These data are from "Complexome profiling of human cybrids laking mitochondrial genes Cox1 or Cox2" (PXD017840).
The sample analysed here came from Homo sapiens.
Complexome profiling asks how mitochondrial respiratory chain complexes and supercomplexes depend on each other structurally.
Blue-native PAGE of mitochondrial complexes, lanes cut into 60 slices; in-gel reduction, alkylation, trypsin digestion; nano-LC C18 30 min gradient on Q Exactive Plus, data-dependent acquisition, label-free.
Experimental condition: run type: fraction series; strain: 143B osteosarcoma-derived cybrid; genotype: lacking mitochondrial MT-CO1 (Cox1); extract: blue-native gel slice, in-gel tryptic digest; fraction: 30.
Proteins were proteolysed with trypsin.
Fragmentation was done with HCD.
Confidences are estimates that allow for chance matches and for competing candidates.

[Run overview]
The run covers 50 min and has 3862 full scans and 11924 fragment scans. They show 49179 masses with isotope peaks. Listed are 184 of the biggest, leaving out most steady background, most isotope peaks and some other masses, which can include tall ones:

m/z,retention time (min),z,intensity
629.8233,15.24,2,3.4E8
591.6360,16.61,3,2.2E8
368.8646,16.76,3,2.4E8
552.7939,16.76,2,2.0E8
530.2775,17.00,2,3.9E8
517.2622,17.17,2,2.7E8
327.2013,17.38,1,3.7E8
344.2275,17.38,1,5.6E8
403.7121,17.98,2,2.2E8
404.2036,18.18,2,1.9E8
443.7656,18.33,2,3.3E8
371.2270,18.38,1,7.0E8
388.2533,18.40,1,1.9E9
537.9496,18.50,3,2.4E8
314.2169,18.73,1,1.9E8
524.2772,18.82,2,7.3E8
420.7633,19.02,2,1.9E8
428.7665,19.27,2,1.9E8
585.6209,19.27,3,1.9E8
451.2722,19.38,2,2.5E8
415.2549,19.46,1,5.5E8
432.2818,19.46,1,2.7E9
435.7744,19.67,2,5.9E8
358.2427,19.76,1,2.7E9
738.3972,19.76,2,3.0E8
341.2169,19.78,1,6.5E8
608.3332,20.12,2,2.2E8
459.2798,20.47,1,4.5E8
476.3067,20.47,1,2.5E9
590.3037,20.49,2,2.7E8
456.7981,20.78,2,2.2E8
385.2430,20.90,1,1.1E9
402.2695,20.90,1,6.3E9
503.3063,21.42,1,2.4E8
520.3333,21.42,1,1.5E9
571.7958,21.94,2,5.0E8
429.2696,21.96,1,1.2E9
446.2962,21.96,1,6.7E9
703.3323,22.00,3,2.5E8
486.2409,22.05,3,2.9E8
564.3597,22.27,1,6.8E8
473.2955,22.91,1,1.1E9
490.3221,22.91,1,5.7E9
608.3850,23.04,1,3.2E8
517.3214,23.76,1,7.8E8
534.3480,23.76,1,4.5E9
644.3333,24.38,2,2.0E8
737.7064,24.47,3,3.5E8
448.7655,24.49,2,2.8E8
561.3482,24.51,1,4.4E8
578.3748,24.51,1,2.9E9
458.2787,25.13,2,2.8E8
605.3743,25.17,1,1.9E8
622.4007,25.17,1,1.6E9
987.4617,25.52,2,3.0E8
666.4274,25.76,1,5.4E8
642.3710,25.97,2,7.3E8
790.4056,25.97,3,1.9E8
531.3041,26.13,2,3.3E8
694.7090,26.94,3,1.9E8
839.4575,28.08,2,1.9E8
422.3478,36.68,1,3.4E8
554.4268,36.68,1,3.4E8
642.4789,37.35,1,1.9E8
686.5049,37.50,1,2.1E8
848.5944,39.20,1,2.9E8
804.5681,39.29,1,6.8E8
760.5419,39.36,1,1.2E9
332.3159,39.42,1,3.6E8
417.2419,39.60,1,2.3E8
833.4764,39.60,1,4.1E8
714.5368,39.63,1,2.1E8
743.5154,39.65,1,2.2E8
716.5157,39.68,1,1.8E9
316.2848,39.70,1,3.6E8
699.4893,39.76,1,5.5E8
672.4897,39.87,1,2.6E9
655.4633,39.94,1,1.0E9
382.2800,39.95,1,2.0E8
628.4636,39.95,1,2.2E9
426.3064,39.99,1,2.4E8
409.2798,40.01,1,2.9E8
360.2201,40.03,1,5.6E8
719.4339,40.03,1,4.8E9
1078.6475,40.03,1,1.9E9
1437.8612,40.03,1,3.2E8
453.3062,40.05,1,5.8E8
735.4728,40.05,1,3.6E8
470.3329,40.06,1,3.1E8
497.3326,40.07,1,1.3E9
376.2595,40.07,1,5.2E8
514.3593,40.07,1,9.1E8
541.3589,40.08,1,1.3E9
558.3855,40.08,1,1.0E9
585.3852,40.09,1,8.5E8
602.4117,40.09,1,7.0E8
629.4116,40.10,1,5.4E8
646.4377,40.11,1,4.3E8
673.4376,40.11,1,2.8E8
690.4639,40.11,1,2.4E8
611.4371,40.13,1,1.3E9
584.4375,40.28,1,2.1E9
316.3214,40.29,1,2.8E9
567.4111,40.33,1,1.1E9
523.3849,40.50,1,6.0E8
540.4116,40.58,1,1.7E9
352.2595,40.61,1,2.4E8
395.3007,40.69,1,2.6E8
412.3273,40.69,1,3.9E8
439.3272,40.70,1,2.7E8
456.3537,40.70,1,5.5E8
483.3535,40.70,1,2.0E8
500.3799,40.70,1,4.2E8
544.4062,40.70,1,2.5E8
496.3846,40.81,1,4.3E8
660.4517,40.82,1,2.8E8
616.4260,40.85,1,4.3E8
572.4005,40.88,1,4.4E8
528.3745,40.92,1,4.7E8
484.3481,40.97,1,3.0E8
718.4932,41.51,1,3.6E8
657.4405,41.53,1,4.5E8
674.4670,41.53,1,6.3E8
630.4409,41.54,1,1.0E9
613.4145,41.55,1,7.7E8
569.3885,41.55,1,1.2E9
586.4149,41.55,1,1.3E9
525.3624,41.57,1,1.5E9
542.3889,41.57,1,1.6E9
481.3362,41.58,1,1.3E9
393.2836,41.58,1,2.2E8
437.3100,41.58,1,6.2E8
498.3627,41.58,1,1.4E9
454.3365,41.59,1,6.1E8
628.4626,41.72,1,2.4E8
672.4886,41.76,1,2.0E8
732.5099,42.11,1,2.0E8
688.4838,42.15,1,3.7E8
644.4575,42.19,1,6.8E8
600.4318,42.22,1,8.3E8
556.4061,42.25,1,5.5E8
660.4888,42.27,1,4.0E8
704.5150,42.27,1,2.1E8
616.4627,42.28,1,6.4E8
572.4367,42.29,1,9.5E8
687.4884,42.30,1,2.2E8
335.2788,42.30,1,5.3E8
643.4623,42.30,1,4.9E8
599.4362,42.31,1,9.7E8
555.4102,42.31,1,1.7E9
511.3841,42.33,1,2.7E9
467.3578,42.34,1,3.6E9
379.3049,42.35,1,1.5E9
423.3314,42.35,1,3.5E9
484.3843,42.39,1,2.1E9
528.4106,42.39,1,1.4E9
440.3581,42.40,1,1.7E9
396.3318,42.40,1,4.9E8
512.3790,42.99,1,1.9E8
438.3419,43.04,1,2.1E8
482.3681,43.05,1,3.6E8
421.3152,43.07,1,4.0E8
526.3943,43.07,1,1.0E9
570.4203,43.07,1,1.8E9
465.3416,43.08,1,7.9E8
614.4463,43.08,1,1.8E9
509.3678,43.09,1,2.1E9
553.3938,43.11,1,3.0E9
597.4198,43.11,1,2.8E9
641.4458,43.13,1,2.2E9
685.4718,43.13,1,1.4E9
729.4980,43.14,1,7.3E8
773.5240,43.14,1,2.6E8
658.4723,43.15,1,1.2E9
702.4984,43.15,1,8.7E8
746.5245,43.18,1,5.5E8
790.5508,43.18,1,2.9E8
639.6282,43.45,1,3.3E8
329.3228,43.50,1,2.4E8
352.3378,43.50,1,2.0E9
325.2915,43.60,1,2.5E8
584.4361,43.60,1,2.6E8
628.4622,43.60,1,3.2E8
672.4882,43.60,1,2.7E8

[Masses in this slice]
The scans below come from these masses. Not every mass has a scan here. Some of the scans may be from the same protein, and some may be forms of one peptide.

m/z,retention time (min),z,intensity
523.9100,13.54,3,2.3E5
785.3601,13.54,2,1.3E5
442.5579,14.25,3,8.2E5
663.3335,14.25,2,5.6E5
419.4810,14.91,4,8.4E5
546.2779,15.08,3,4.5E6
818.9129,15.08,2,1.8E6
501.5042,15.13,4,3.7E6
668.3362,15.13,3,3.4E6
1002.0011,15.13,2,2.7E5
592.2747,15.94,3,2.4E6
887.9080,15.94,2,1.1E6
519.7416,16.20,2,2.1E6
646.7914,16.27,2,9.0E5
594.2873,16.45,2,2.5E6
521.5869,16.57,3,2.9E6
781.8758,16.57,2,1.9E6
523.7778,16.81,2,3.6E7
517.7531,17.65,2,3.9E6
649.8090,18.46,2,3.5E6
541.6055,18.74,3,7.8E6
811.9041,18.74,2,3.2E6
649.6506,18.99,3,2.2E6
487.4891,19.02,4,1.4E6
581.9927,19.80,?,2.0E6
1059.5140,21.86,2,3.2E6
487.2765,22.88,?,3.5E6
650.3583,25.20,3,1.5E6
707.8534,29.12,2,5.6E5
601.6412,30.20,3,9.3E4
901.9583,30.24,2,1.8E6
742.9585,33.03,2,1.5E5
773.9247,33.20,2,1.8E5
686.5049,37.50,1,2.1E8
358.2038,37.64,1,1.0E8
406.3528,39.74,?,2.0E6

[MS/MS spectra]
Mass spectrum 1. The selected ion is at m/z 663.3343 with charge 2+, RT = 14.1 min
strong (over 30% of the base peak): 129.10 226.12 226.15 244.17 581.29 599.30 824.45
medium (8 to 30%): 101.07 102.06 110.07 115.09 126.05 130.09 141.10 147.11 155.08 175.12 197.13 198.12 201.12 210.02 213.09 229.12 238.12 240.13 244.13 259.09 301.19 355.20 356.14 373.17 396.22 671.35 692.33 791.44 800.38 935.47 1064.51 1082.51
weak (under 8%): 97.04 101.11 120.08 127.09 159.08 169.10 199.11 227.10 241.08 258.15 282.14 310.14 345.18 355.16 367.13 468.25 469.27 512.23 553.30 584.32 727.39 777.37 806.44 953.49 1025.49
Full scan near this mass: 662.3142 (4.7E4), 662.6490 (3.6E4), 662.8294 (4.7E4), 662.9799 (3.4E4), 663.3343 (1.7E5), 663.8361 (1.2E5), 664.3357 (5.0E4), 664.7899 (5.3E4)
Peptide call: GSVEEPKPEEPK (99%)
Source protein: A-kinase anchor protein 12 (AKAP12, Q02952)
Annotated peaks: 129.10 [y1-18], 244.17 [y2], 226.12 [b3-18], 824.45 [y7], 599.30 [y5], 226.15 [y2-18], 581.29 [y5-18], 147.11 [y1], 356.14 [int. EEP], 355.20 [y3-18], 130.09 [y1-17], 102.06 [imm. E], 229.12 [int. VE], 244.13 [b3], 259.09 [int. EE], 935.47 [y8-18], 201.12 [int. VE-28], 373.17 [b4], 345.18 [a4], 227.10 [int. EP], 468.25 [y8-18^2+], 953.49 [y8], 355.16 [b4-18], 241.08 [int. EE-18], 806.44 [y7-18], 199.11 [int. EP-28], 101.11 [imm. K]

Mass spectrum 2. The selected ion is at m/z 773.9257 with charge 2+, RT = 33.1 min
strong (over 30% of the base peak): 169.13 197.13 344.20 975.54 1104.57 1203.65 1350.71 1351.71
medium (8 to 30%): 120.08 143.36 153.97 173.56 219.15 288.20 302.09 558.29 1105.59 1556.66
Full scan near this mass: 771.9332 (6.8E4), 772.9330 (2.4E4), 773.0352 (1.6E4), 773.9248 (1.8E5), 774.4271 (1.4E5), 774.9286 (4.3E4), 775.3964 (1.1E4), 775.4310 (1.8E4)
Peptide call: PVFVEGPFSLWLR (90%)
Source protein: Evolutionarily conserved signaling intermediate in Toll pathway, mitochondrial (ECSIT, Q9BQ95)
Annotated peaks: 169.13 [a2], 197.13 [b2], 975.54 [y8], 344.20 [b3], 1104.57 [y9], 1203.65 [y10], 1351.71 [y11 isotope], 1350.71 [y11], 120.08 [imm. F], 288.20 [y2]

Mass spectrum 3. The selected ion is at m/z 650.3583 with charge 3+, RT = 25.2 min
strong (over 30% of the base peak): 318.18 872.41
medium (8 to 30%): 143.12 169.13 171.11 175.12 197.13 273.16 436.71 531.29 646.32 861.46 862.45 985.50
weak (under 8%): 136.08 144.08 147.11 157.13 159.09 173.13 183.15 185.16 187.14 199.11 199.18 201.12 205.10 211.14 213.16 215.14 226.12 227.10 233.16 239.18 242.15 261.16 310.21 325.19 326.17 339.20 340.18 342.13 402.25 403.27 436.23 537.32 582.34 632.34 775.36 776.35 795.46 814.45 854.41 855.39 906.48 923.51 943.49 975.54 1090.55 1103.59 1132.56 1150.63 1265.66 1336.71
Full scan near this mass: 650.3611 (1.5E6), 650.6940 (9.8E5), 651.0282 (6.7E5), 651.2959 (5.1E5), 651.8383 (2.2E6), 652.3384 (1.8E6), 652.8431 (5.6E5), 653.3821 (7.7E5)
Peptide call: FGVPVIADGGIQNVGH[Carbamidomethyl]IAK (35%)
Source protein: Inosine-5'-monophosphate dehydrogenase 2 (IMPDH2, P12268), if the peptide is right
Annotated peaks: 205.10 [b2], 582.34 [y5], 147.11 [y1], 201.12 [y2-17], 906.48 [y8-17], 1336.71 [y13], 814.45 [y16-18^2+], 1265.66 [y12], 1150.63 [y11], 923.51 [y8]

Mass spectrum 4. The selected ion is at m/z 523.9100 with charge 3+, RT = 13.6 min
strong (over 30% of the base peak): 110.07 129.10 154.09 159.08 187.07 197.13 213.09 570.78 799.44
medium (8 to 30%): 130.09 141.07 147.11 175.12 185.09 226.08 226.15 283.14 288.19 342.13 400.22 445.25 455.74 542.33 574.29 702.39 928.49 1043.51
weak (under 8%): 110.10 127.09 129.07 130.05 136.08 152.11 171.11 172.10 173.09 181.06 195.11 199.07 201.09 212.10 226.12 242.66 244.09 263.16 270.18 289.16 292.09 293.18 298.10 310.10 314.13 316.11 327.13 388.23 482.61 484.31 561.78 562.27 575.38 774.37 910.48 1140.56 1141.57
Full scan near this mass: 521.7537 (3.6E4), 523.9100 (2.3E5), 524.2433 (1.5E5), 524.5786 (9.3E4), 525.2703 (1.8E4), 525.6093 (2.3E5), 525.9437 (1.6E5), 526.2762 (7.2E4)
Peptide call: DAENPDEPKEGVNR (99%)
Source protein: Rab3 GTPase-activating protein non-catalytic subunit (RAB3GAP2, Q9H2M9)
Annotated peaks: 159.08 [a2], 799.44 [y7], 187.07 [b2], 570.78 [y10^2+], 213.09 [int. PD], 574.29 [y5], 445.25 [y4], 342.13 [int. PDE], 175.12 [y1], 455.74 [y8-18^2+], 400.22 [y7^2+], 928.49 [y8], 226.08 [int. EN-18], 185.09 [int. PD-28], 226.15 [int. PK], 702.39 [y6], 1043.51 [y9], 1140.56 [y10], 244.09 [int. EN], 910.48 [y8-18], 316.11 [b3], 298.10 [b3-18], 212.10 [int. NP], 173.09 [int. AE-28], 561.78 [y10-18^2+], 289.16 [y2], 201.09 [int. AE], 388.23 [y3], 327.13 [int. NPD], 562.27 [y10-17^2+]

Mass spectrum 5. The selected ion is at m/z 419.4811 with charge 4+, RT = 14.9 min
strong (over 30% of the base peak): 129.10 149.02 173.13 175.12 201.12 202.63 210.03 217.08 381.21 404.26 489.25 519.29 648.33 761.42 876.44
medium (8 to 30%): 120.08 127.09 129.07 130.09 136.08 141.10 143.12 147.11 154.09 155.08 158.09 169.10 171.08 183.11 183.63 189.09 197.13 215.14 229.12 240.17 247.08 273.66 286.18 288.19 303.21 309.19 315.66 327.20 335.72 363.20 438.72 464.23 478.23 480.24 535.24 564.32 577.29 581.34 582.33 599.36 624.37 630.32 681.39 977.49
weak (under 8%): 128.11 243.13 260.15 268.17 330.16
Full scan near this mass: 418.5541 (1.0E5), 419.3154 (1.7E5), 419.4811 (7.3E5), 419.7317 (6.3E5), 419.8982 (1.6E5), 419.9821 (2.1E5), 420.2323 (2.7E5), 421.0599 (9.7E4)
Peptide call: LKKNTVDDISE[Carbamidomethyl]SLR (35%)
Source protein: Polycystin-2 (PKD2, Q13563), if the peptide is right
Annotated peaks: 648.33 [y5], 175.12 [y1], 761.42 [y6], 876.44 [y7], 381.21 [y6^2+], 438.72 [y7^2+], 630.32 [y5-18], 315.66 [y5-18^2+], 158.09 [y1-17]

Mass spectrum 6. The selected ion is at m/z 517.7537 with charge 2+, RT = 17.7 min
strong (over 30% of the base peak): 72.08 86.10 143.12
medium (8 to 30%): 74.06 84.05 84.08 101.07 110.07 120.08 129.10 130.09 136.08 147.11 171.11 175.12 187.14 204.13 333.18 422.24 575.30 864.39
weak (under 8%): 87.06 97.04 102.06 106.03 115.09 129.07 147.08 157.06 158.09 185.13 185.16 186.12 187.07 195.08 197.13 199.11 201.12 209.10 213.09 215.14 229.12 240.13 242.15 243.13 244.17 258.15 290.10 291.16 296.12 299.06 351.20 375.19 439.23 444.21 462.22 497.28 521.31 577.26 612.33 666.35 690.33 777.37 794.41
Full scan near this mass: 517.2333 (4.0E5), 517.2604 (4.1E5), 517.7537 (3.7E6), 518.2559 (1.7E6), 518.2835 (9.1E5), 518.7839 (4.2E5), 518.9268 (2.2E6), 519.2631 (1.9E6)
Peptide call: GLSSDLEGEK (98%)
Source protein: A-kinase anchor protein 12 (AKAP12, Q02952)
Annotated peaks: 143.12 [a2], 86.10 [imm. L/I], 171.11 [b2], 129.10 [y1-18], 84.08 [imm. K-17], 333.18 [y3], 864.39 [y8], 147.11 [y1], 575.30 [y5], 84.05 [imm. E-18], 130.09 [y1-17], 777.37 [y7], 201.12 [int. LS], 102.06 [imm. E], 462.22 [y4], 258.15 [b3], 690.33 [y6], 215.14 [int. LE-28], 290.10 [int. SSD], 243.13 [int. LE], 240.13 [b3-18], 187.07 [int. EG], 229.12 [int. DL], 444.21 [y4-18]

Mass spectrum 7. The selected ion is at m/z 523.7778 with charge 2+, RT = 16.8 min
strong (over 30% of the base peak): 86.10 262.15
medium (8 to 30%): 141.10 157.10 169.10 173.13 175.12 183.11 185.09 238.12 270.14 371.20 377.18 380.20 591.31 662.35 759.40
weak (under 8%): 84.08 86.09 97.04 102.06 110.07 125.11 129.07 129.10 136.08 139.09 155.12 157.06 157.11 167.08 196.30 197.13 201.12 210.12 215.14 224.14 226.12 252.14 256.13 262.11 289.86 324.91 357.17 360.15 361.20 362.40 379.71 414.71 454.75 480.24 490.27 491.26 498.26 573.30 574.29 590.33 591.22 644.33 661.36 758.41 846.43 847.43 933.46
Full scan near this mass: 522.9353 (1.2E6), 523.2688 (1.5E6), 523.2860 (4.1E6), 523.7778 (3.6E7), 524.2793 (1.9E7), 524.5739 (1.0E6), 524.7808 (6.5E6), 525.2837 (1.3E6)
Peptide call: TVNRQWSR (80%)
Source protein: Tudor domain-containing protein 6 (TDRD6, O60522), if the peptide is right
Annotated peaks: 262.15 [y2], 183.11 [b2-18], 173.13 [a2], 175.12 [y1], 201.12 [b2], 846.43 [y6], 414.71 [y6-18^2+], 157.11 [y1-18]

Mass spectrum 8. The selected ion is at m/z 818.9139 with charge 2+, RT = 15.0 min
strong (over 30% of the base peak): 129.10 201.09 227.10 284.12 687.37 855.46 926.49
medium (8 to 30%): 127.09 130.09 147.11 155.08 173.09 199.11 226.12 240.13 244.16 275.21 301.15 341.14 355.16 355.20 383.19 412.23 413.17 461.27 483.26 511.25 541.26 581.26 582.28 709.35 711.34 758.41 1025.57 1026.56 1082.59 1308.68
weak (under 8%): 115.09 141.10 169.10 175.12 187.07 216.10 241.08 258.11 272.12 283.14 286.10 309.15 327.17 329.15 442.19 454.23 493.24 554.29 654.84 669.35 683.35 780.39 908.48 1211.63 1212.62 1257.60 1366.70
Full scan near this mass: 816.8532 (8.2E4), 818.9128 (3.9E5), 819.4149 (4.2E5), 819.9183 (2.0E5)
Peptide call: AEAGPEGVAPAPEGEKK (99%)
Source protein: Hypoxia up-regulated protein 1 (HYOU1, Q9Y4L1)
Annotated peaks: 855.46 [y8], 926.49 [y9], 687.37 [y6], 129.10 [y1-18], 284.12 [int. GPE], 227.10 [int. PE], 201.09 [b2], 1082.59 [y11], 461.27 [y4], 173.09 [a2], 240.13 [int. APA], 541.26 [int. PEGEK], 155.08 [int. GP], 413.17 [int. PEGE], 355.16 [int. EAGP], 275.21 [y2], 1308.68 [y13], 147.11 [y1], 1025.57 [y10], 758.41 [y7], 199.11 [int. PE-28], 127.09 [int. GP-28], 301.15 [a4], 581.26 [int. PAPEGE], 383.19 [int. PEGV], 711.34 [b8], 130.09 [y1-17], 226.12 [int. AGP], 341.14 [int. GPEG], 908.48 [y9-18], 654.84 [y13^2+], 1212.62 [y12 isotope], 454.23 [int. PEGVA], 187.07 [int. EG], 1211.63 [y12], 258.11 [int. EAG], 272.12 [b3], 669.35 [y6-18], 683.35 [y14^2+], 329.15 [b4], 141.10 [int. AP-28], 169.10 [int. AP]

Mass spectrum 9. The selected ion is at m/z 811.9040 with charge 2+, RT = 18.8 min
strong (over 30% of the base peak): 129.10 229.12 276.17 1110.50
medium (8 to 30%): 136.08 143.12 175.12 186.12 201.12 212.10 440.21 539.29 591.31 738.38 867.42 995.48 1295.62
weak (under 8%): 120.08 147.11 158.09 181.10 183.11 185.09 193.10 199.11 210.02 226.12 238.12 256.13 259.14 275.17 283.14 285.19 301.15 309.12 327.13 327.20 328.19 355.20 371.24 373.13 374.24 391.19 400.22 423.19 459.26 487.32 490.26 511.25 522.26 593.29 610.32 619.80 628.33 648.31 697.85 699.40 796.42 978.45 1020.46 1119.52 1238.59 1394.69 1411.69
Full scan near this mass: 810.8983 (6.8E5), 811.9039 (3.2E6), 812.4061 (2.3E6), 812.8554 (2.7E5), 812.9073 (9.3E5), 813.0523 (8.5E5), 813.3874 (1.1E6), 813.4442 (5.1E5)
Peptide call: VEVGKDQEFTVDTR (99%)
Source protein: Filamin-B (FLNB, O75369)
Annotated peaks: 276.17 [y2], 229.12 [b2], 1110.50 [y9], 201.12 [a2], 186.12 [int. GK], 1295.62 [y11], 738.38 [y6], 995.48 [y8], 175.12 [y1], 867.42 [y7], 591.31 [y5], 391.19 [y3], 648.31 [y11^2+], 610.32 [b6-18], 1394.69 [y12], 697.85 [y12^2+], 978.45 [y8-17], 285.19 [int. VGK], 628.33 [b6], 1238.59 [y10], 400.22 [int. VGKD], 301.15 [int. GKD], 259.14 [y2-17], 619.80 [y10^2+], 158.09 [y1-17], 328.19 [b3], 490.26 [y4], 120.08 [imm. F], 373.13 [int. DQE]

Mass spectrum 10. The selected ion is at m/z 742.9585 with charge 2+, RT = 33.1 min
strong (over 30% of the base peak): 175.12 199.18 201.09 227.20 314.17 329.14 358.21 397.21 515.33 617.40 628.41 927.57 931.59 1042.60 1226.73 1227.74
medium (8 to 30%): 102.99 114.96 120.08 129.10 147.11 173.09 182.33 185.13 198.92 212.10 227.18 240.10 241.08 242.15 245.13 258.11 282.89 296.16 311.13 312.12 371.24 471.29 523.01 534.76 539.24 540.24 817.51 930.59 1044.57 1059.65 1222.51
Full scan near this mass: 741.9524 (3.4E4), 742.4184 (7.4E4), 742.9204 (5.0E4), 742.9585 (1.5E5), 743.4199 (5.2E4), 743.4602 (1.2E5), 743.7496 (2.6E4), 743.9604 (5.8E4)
Peptide call: EALLQISIPFLLK (85%)
Source protein: Protein Niban 2 (NIBAN2, Q96TA1)
Annotated peaks: 617.40 [y5], 201.09 [b2], 314.17 [b3], 358.21 [int. IPF], 931.59 [y8 isotope], 817.51 [y7], 173.09 [a2], 930.59 [y8], 147.11 [y1], 471.29 [int. IPFL], 120.08 [imm. F], 296.16 [b3-18], 129.10 [y1-18]
Looks chimeric with: QEAIDWLLGLAVR [z=2] - 175.12 [y1], 258.11 [b2], 329.14 [b3], 515.33 [y5], 628.41 [y6], 927.57 [y8], 1042.60 [y9], 1226.73 [y11]

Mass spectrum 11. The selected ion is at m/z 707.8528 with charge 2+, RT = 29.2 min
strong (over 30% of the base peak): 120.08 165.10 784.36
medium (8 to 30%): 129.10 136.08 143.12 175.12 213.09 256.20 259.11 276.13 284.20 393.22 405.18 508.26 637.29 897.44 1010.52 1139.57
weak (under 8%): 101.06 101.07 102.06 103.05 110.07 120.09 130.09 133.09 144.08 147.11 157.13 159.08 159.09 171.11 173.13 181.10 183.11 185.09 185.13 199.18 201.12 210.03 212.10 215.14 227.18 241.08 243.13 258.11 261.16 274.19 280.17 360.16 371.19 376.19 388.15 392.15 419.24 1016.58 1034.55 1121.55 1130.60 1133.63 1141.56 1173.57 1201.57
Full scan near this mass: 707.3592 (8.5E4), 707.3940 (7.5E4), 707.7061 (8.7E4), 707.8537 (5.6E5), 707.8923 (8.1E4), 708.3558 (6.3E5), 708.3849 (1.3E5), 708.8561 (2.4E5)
Peptide call: FQELIFEDFAR (99%)
Source protein: Protein Niban 2 (NIBAN2, Q96TA1)
Annotated peaks: 120.08 [imm. F], 784.36 [y6], 276.13 [b2], 897.44 [y7], 175.12 [y1], 393.22 [y3], 405.18 [b3], 1139.57 [y9], 259.11 [b2-17], 1010.52 [y8], 508.26 [y4], 637.29 [y5], 258.11 [int. QE], 392.15 [int. FED], 243.13 [int. EL], 371.19 [int. QEL], 101.07 [imm. Q], 215.14 [int. EL-28], 199.18 [int. LI-28], 102.06 [imm. E], 388.15 [b3-17], 261.16 [int. IF], 227.18 [int. LI], 1121.55 [y9-18], 376.19 [y3-17]

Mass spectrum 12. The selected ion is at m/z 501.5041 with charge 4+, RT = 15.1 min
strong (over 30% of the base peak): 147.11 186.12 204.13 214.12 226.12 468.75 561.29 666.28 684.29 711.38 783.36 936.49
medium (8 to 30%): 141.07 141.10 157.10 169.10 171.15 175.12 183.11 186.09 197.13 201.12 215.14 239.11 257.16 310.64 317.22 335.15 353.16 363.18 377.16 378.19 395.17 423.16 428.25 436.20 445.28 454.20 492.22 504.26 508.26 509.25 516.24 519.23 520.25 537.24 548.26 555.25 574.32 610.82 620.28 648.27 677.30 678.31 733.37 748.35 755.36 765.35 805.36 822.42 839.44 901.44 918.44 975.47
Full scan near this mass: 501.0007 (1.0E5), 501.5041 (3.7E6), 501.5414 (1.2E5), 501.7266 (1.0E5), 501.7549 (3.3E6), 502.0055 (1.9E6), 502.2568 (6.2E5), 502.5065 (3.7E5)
Peptide call: SQHTTEVVGGAPQHEQIGK (99%)
Source protein: Integrin alpha-4 (ITGA4, P13612)
Annotated peaks: 468.75 [y8^2+], 684.29 [b6], 204.13 [y2], 666.28 [b6-18], 711.38 [y6], 936.49 [y8], 783.36 [b7], 561.29 [y11^2+], 226.12 [int. PQ], 147.11 [y1], 186.12 [y2-18], 214.12 [int. VGG], 537.24 [b5-18], 574.32 [y5], 765.35 [b7-18], 353.16 [b3], 454.20 [b4], 620.28 [int. PQHEQ], 317.22 [y3], 733.37 [int. PQHEQI], 335.15 [b3-18], 239.11 [int. HT], 157.10 [int. VG], 504.26 [y9^2+], 395.17 [int. QHE], 555.25 [b5], 363.18 [int. PQH], 445.28 [y4], 492.22 [int. PQHE], 377.16 [int. QHE-18], 186.09 [int. GGA], 755.36 [a7], 822.42 [y7-17], 839.44 [y7], 141.10 [int. AP-28], 610.82 [y12^2+], 169.10 [int. AP], 428.25 [y4-17], 520.25 [b15^3+], 436.20 [b4-18]

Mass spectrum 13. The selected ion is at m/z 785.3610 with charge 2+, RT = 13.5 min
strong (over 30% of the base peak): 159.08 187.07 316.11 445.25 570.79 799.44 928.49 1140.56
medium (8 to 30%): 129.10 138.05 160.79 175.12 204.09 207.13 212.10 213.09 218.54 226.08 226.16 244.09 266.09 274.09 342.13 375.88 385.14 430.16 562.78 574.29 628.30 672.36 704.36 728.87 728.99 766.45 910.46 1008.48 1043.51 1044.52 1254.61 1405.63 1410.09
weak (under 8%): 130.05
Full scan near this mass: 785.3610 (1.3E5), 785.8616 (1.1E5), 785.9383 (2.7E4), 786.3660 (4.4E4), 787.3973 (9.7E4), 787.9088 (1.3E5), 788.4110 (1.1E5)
Same neutral mass as scan 4, in a different charge state and at about the same time. Shared peaks include scan 4's y1, y4, y5, y7, y8, y9, y10 and y10^2+.
Peptide call: DAENPDEPKEGVNR (99%)
Source protein: Rab3 GTPase-activating protein non-catalytic subunit (RAB3GAP2, Q9H2M9)
Annotated peaks: 799.44 [y7], 1140.56 [y10], 187.07 [b2], 570.79 [y10^2+], 159.08 [a2], 316.11 [b3], 928.49 [y8], 445.25 [y4], 574.29 [y5], 244.09 [int. EN], 342.13 [int. PDE], 226.08 [int. EN-18], 213.09 [int. PD], 175.12 [y1], 430.16 [b4], 1044.52 [y9 isotope], 1254.61 [y11], 1043.51 [y9], 212.10 [int. NP], 226.16 [int. PK]

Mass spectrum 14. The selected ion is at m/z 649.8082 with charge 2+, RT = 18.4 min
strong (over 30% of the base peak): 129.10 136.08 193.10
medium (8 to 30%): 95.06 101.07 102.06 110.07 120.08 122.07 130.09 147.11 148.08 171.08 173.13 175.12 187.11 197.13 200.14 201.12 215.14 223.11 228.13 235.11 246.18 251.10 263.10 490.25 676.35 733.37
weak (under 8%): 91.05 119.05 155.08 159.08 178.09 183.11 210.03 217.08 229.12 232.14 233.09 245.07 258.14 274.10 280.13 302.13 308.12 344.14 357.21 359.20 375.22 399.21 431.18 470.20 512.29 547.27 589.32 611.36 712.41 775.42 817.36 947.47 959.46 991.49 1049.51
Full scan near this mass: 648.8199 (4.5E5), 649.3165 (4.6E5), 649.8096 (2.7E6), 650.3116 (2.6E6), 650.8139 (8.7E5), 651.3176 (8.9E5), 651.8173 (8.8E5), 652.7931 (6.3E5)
Peptide call: YSTD[Carbamidomethyl]VSVDEVK (40%) or [Carbamidomethyl]-YSTDVSVDEVK (30%)
Too few site-determining ions to place the modification firmly.
Source protein: Glutamate dehydrogenase 1, mitochondrial (GLUD1, P00367) (or a close relative), if the peptide is right
Annotated peaks (best match): 136.08 [imm. Y], 129.10 [y1-18], 147.11 [y1], 223.11 [a2], 676.35 [y6], 130.09 [y1-17], 246.18 [y2], 490.25 [y4], 102.06 [imm. E], 251.10 [b2], 775.42 [y7], 357.21 [y3-18], 431.18 [int. SVDE], 302.13 [int. SVD], 589.32 [y5], 947.47 [y8], 344.14 [int. VDE], 375.22 [y3], 233.09 [b2-18]

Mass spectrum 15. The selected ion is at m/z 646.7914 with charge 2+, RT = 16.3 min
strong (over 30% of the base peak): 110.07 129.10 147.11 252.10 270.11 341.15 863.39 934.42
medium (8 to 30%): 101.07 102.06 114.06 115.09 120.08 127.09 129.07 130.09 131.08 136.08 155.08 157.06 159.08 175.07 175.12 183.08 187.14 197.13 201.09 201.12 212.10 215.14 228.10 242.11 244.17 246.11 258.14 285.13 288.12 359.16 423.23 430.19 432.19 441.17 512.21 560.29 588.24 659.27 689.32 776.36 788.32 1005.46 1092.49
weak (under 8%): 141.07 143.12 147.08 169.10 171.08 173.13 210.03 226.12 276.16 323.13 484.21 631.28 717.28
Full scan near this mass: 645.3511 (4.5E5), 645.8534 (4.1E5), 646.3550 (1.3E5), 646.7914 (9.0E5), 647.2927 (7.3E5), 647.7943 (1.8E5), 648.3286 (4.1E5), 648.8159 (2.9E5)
Peptide call: [Acetyl]-ASSAASSEHFEK (99%)
Source protein: Vesicle transport through interaction with t-SNAREs homolog 1B (VTI1B, Q9UEU0)
Annotated peaks: 129.10 [y1-18], 270.11 [b3-18], 341.15 [b4-18], 934.42 [y8], 863.39 [y7], 147.11 [y1], 110.07 [imm. H], 560.29 [y4], 130.09 [y1-17], 114.06 [b1], 159.08 [int. SA], 228.10 [int. SSA-18], 359.16 [b4], 201.09 [b2], 183.08 [b2-18], 1005.46 [y9], 102.06 [imm. E], 120.08 [imm. F], 423.23 [y3], 776.36 [y6], 288.12 [b3], 157.06 [int. SS-18], 131.08 [int. SA-28], 258.14 [y2-18], 441.17 [int. SSEH], 430.19 [b5], 246.11 [int. SSA], 432.19 [y7^2+], 285.13 [int. HF], 1092.49 [y10], 175.07 [int. SS], 689.32 [y5], 147.08 [int. SS-28], 141.07 [int. SA-18], 276.16 [y2]

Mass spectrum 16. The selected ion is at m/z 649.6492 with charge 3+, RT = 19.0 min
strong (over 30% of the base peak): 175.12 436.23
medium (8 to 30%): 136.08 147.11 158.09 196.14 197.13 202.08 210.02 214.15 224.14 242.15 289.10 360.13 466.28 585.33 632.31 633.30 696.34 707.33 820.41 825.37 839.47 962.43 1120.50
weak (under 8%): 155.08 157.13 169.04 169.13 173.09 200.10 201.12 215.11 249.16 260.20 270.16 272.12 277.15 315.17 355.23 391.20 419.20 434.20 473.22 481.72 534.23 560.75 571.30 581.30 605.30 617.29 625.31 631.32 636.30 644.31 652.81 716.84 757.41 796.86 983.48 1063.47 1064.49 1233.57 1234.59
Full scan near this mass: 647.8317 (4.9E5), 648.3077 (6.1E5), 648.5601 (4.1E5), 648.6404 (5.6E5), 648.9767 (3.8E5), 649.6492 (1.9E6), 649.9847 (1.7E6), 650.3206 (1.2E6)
Peptide call: QLLC[Carbamidomethyl]GAAIGTHEDDKYR (99%)
Source protein: Inosine-5'-monophosphate dehydrogenase 2 (IMPDH2, P12268)
Annotated peaks: 175.12 [y1], 1120.50 [y9], 214.15 [a2], 136.08 [imm. Y], 289.10 [int. C[Carbamidomethyl]GA], 466.28 [y3], 696.34 [y5], 825.37 [y6], 962.43 [y7], 360.13 [int. C[Carbamidomethyl]GAA], 224.14 [b2-18], 242.15 [b2], 158.09 [y1-17], 581.30 [y4], 716.84 [y13^2+], 481.72 [y7^2+], 200.10 [int. GAA], 1063.47 [y8], 1234.59 [b12-17], 796.86 [y14^2+], 560.75 [y9^2+], 1233.57 [y10], 617.29 [y10^2+], 652.81 [y11^2+], 355.23 [b3], 625.31 [b6-18]

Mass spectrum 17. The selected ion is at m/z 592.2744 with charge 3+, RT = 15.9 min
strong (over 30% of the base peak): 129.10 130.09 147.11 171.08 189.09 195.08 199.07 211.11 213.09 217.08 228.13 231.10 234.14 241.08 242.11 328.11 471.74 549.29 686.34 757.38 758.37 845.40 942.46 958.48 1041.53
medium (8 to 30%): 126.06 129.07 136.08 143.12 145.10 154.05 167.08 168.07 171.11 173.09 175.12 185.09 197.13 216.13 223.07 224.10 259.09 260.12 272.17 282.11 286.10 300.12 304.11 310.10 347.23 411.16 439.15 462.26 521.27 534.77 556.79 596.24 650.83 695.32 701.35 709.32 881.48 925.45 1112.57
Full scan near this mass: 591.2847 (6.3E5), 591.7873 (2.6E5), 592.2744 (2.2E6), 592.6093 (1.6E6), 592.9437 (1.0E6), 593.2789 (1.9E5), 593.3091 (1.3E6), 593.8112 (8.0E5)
Peptide call: EESESTAVGQAHSDISK (99%)
Source protein: A-kinase anchor protein 12 (AKAP12, Q02952)
Annotated peaks: 228.13 [int. AVG], 942.46 [y9], 129.10 [y1-18], 231.10 [a2], 241.08 [b2-18], 147.11 [y1], 242.11 [int. STA-18], 234.14 [y2], 757.38 [y7], 686.34 [y6], 471.74 [y9^2+], 549.29 [y5], 328.11 [b3-18], 1041.53 [y10], 130.09 [y1-17], 347.23 [y3], 521.27 [y10^2+], 260.12 [int. STA], 259.09 [b2], 286.10 [int. SES-18], 411.16 [int. AHSD], 462.26 [y4], 216.13 [y2-18], 1112.57 [y11], 556.79 [y11^2+], 304.11 [int. SES], 650.83 [y13^2+]

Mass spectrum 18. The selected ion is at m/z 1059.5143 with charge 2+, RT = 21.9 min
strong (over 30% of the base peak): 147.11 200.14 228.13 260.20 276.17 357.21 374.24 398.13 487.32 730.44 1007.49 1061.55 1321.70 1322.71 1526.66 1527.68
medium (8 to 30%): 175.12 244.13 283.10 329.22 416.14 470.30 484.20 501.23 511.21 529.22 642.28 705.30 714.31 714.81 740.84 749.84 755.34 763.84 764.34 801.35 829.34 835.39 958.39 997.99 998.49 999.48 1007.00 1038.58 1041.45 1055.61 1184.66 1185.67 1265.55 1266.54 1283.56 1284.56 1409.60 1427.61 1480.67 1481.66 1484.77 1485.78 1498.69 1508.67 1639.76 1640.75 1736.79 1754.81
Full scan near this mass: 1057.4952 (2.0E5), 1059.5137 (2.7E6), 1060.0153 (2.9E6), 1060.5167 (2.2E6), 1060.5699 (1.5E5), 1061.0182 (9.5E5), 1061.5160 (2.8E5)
Peptide call: unassigned

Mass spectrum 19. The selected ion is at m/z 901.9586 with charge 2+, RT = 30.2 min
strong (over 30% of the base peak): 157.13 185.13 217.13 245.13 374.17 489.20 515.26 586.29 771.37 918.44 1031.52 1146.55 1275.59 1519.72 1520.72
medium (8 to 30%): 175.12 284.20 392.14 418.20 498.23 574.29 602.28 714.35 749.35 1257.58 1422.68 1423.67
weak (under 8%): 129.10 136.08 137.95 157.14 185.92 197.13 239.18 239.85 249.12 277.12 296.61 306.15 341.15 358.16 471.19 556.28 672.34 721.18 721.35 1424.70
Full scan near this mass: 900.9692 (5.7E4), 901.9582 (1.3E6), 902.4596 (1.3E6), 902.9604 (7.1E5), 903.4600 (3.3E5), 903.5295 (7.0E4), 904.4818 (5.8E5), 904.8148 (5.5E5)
Peptide call: ALVPFEDLFGQAPGGER (99%)
Source protein: Evolutionarily conserved signaling intermediate in Toll pathway, mitochondrial (ECSIT, Q9BQ95)
Annotated peaks: 771.37 [y8], 185.13 [b2], 918.44 [y9], 515.26 [y5], 1520.72 [y14 isotope], 217.13 [int. PF-28], 489.20 [int. PFED], 157.13 [a2], 1519.72 [y14], 1146.55 [y11], 245.13 [int. PF], 586.29 [y6], 1031.52 [y10], 1275.59 [y12], 374.17 [int. PFE], 175.12 [y1], 602.28 [int. PFEDL], 498.23 [y5-17], 418.20 [y4], 392.14 [int. FED], 1257.58 [y12-18], 714.35 [y7], 284.20 [b3], 749.35 [int. PFEDLF], 358.16 [int. EDL], 197.13 [int. VP], 249.12 [int. FE-28], 341.15 [int. PGGE], 277.12 [int. FE]

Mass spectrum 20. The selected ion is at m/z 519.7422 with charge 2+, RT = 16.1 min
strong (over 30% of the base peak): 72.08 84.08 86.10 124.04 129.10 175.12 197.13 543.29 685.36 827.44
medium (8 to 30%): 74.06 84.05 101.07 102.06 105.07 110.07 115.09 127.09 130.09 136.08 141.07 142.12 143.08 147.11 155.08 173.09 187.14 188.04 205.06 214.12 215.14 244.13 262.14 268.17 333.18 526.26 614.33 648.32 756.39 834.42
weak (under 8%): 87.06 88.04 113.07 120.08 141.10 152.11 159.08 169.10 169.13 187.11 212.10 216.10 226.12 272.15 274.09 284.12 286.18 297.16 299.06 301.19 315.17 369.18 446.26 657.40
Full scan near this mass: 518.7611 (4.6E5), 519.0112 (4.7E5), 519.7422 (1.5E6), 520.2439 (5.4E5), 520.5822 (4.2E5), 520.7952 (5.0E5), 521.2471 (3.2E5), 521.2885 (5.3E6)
Peptide call: GM[Oxidation]SVSDLADK (99%)
Source protein: MICOS complex subunit MIC60 (IMMT, Q16891)
Annotated peaks: 86.10 [imm. L/I], 129.10 [y1-18], 84.08 [imm. K-17], 72.08 [imm. V], 147.11 [y1], 648.32 [y6], 130.09 [y1-17], 205.06 [b2], 244.13 [y2-18], 141.07 [b2-64], 834.42 [y8], 262.14 [y2], 333.18 [y3], 446.26 [y4], 315.17 [y3-18], 274.09 [b3-18], 88.04 [imm. D]

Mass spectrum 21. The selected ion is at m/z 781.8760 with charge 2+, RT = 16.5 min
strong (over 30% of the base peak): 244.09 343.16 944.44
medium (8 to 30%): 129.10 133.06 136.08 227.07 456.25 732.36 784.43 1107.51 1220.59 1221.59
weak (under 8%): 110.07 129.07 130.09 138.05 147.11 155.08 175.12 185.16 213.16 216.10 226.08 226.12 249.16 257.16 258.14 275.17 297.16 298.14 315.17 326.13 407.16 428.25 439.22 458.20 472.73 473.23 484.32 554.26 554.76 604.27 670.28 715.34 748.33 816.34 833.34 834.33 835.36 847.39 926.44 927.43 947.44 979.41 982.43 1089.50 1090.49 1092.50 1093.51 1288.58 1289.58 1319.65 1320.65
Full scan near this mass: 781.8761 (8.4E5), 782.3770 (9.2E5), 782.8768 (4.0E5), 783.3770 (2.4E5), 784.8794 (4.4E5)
Peptide call: DQVIYPDGREDQK (99%)
Source protein: ATP-binding cassette sub-family D member 3 (ABCD3, P28288)
Annotated peaks: 244.09 [b2], 343.16 [b3], 944.44 [y8], 1107.51 [y9], 732.36 [y6], 129.10 [y1-18], 136.08 [imm. Y], 1221.59 [y10 isotope], 1220.59 [y10], 227.07 [b2-17], 456.25 [b4], 258.14 [y2-17], 670.28 [int. PDGRED], 226.08 [b2-18], 458.20 [int. DGRE], 216.10 [a2], 1320.65 [y11 isotope], 257.16 [y2-18], 147.11 [y1], 1090.49 [y9-17], 275.17 [y2], 926.44 [y8-18], 130.09 [y1-17], 326.13 [b3-17], 927.43 [y8-17], 213.16 [int. VI], 185.16 [int. VI-28], 1319.65 [y11], 473.23 [y8^2+ isotope], 1288.58 [b11], 847.39 [y7], 1089.50 [y9-18], 554.76 [y9^2+ isotope], 472.73 [y8^2+], 315.17 [a3], 554.26 [y9^2+], 715.34 [y6-17], 428.25 [a4], 439.22 [b4-17]

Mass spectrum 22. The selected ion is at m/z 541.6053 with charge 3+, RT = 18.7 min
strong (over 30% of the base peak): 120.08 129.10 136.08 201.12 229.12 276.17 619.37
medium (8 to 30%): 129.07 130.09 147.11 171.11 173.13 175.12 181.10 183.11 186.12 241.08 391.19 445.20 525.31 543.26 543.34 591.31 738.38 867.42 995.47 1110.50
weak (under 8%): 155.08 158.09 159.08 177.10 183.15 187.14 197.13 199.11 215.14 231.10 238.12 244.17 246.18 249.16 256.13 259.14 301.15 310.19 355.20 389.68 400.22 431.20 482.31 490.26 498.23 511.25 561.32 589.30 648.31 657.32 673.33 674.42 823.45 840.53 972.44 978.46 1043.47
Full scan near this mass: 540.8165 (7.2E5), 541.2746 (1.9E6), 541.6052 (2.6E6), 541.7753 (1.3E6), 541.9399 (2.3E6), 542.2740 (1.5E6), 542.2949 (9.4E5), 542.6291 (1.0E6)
Same neutral mass as scan 9, in a different charge state and at about the same time. Shared peaks include that scan's y3, y4, y5, y6, y7, y8, y9 and y11^2+.
Peptide call: VEVGKDQEFTVDTR (99%)
Source protein: Filamin-B (FLNB, O75369)
Annotated peaks: 276.17 [y2], 201.12 [a2], 120.08 [imm. F], 229.12 [b2], 175.12 [y1], 186.12 [int. GK], 591.31 [y5], 1110.50 [y9], 738.38 [y6], 867.42 [y7], 391.19 [y3], 995.47 [y8], 490.26 [y4], 400.22 [int. VGKD], 259.14 [y2-17], 301.15 [int. GKD], 978.46 [y8-17], 648.31 [y11^2+], 158.09 [y1-17]

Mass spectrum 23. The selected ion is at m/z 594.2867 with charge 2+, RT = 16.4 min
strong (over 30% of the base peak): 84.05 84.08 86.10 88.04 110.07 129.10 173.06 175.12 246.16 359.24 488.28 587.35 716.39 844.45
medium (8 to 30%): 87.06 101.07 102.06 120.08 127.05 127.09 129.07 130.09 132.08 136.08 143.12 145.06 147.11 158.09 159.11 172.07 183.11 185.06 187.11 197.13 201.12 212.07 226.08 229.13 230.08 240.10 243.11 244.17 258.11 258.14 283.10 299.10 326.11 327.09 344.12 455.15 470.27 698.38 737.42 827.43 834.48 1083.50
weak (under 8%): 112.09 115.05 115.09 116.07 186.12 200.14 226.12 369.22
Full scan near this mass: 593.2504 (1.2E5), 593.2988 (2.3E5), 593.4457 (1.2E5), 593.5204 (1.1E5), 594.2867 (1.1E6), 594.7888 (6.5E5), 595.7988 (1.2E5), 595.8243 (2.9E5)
Peptide call: DGGNQEVEIAR (99%)
Source protein: cAMP-dependent protein kinase type II-alpha regulatory subunit (PRKAR2A, P13861)
Annotated peaks: 587.35 [y5], 488.28 [y4], 175.12 [y1], 86.10 [imm. L/I], 716.39 [y6], 246.16 [y2], 359.24 [y3], 173.06 [b2], 84.05 [imm. E-18], 844.45 [y7], 88.04 [a1], 101.07 [imm. Q], 230.08 [b3], 258.11 [int. QE], 87.06 [imm. N], 102.06 [imm. E], 827.43 [y7-17], 240.10 [int. QE-18], 344.12 [b4], 145.06 [a2], 698.38 [y6-18], 212.07 [b3-18], 243.11 [int. NQ], 172.07 [int. GN], 470.27 [y4-18], 229.13 [y2-17], 455.15 [b5-17], 158.09 [y1-17], 327.09 [b4-17], 326.11 [b4-18], 112.09 [imm. R-17], 115.05 [int. GG]

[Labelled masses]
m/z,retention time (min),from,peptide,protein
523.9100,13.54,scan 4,DAENPDEPKEGVNR,RAB3GAP2
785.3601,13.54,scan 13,DAENPDEPKEGVNR,RAB3GAP2
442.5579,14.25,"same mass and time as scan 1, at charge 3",GSVEEPKPEEPK,AKAP12
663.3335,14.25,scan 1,GSVEEPKPEEPK,AKAP12
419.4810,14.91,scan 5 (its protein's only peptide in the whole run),LKKNTVDDISE[Carbamidomethyl]SLR (only a guess),"PKD2, if the peptide is right (rests on one peptide)"
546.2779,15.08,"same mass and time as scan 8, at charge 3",AEAGPEGVAPAPEGEKK,HYOU1
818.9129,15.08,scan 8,AEAGPEGVAPAPEGEKK,HYOU1
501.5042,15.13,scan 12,SQHTTEVVGGAPQHEQIGK,ITGA4
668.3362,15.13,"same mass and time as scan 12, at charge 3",SQHTTEVVGGAPQHEQIGK,ITGA4
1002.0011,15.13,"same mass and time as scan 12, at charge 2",SQHTTEVVGGAPQHEQIGK,ITGA4
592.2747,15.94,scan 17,EESESTAVGQAHSDISK,AKAP12
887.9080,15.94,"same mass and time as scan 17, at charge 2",EESESTAVGQAHSDISK,AKAP12
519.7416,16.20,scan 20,GM[Oxidation]SVSDLADK,IMMT
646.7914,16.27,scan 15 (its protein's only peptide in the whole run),[Acetyl]-ASSAASSEHFEK,VTI1B (rests on one peptide)
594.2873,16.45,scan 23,DGGNQEVEIAR,PRKAR2A
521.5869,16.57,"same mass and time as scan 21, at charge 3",DQVIYPDGREDQK,ABCD3
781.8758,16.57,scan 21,DQVIYPDGREDQK,ABCD3
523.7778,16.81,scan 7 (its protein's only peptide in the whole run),TVNRQWSR (uncertain),"TDRD6, if the peptide is right (rests on one peptide)"
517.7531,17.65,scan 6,GLSSDLEGEK,AKAP12
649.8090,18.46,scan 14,YSTD[Carbamidomethyl]VSVDEVK (only a guess),"GLUD1 (or a close relative), if the peptide is right"
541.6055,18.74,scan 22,VEVGKDQEFTVDTR,FLNB
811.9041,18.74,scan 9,VEVGKDQEFTVDTR,FLNB
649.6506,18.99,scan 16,QLLC[Carbamidomethyl]GAAIGTHEDDKYR,IMPDH2
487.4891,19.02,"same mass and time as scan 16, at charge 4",QLLC[Carbamidomethyl]GAAIGTHEDDKYR,IMPDH2
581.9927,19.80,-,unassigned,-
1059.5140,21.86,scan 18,unassigned,-
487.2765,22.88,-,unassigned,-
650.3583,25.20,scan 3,FGVPVIADGGIQNVGH[Carbamidomethyl]IAK (only a guess),"IMPDH2, if the peptide is right"
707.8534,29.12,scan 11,FQELIFEDFAR,NIBAN2
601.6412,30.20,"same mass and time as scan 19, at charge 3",ALVPFEDLFGQAPGGER,ECSIT
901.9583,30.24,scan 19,ALVPFEDLFGQAPGGER,ECSIT
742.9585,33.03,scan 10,EALLQISIPFLLK,NIBAN2
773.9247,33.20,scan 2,PVFVEGPFSLWLR,ECSIT
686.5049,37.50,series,"probably a PEG-type polymer or detergent, one of a series with steps of C2H4O",-
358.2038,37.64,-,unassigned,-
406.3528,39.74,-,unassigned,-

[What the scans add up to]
- Scans 1, 6 and 17: 3 peptides of A-kinase anchor protein 12 (AKAP12, Q02952). These scans cover residues 659-670, 1495-1504 and 1616-1632 of its 1782 residues.
- Scans 2 and 19: 2 peptides of Evolutionarily conserved signaling intermediate in Toll pathway, mitochondrial (ECSIT, Q9BQ95). These scans cover residues 68-84 and 284-296 of its 431 residues.
- Scans 10 and 11: 2 peptides of Protein Niban 2 (NIBAN2, Q96TA1). These scans cover residues 494-506 and 519-529 of its 746 residues.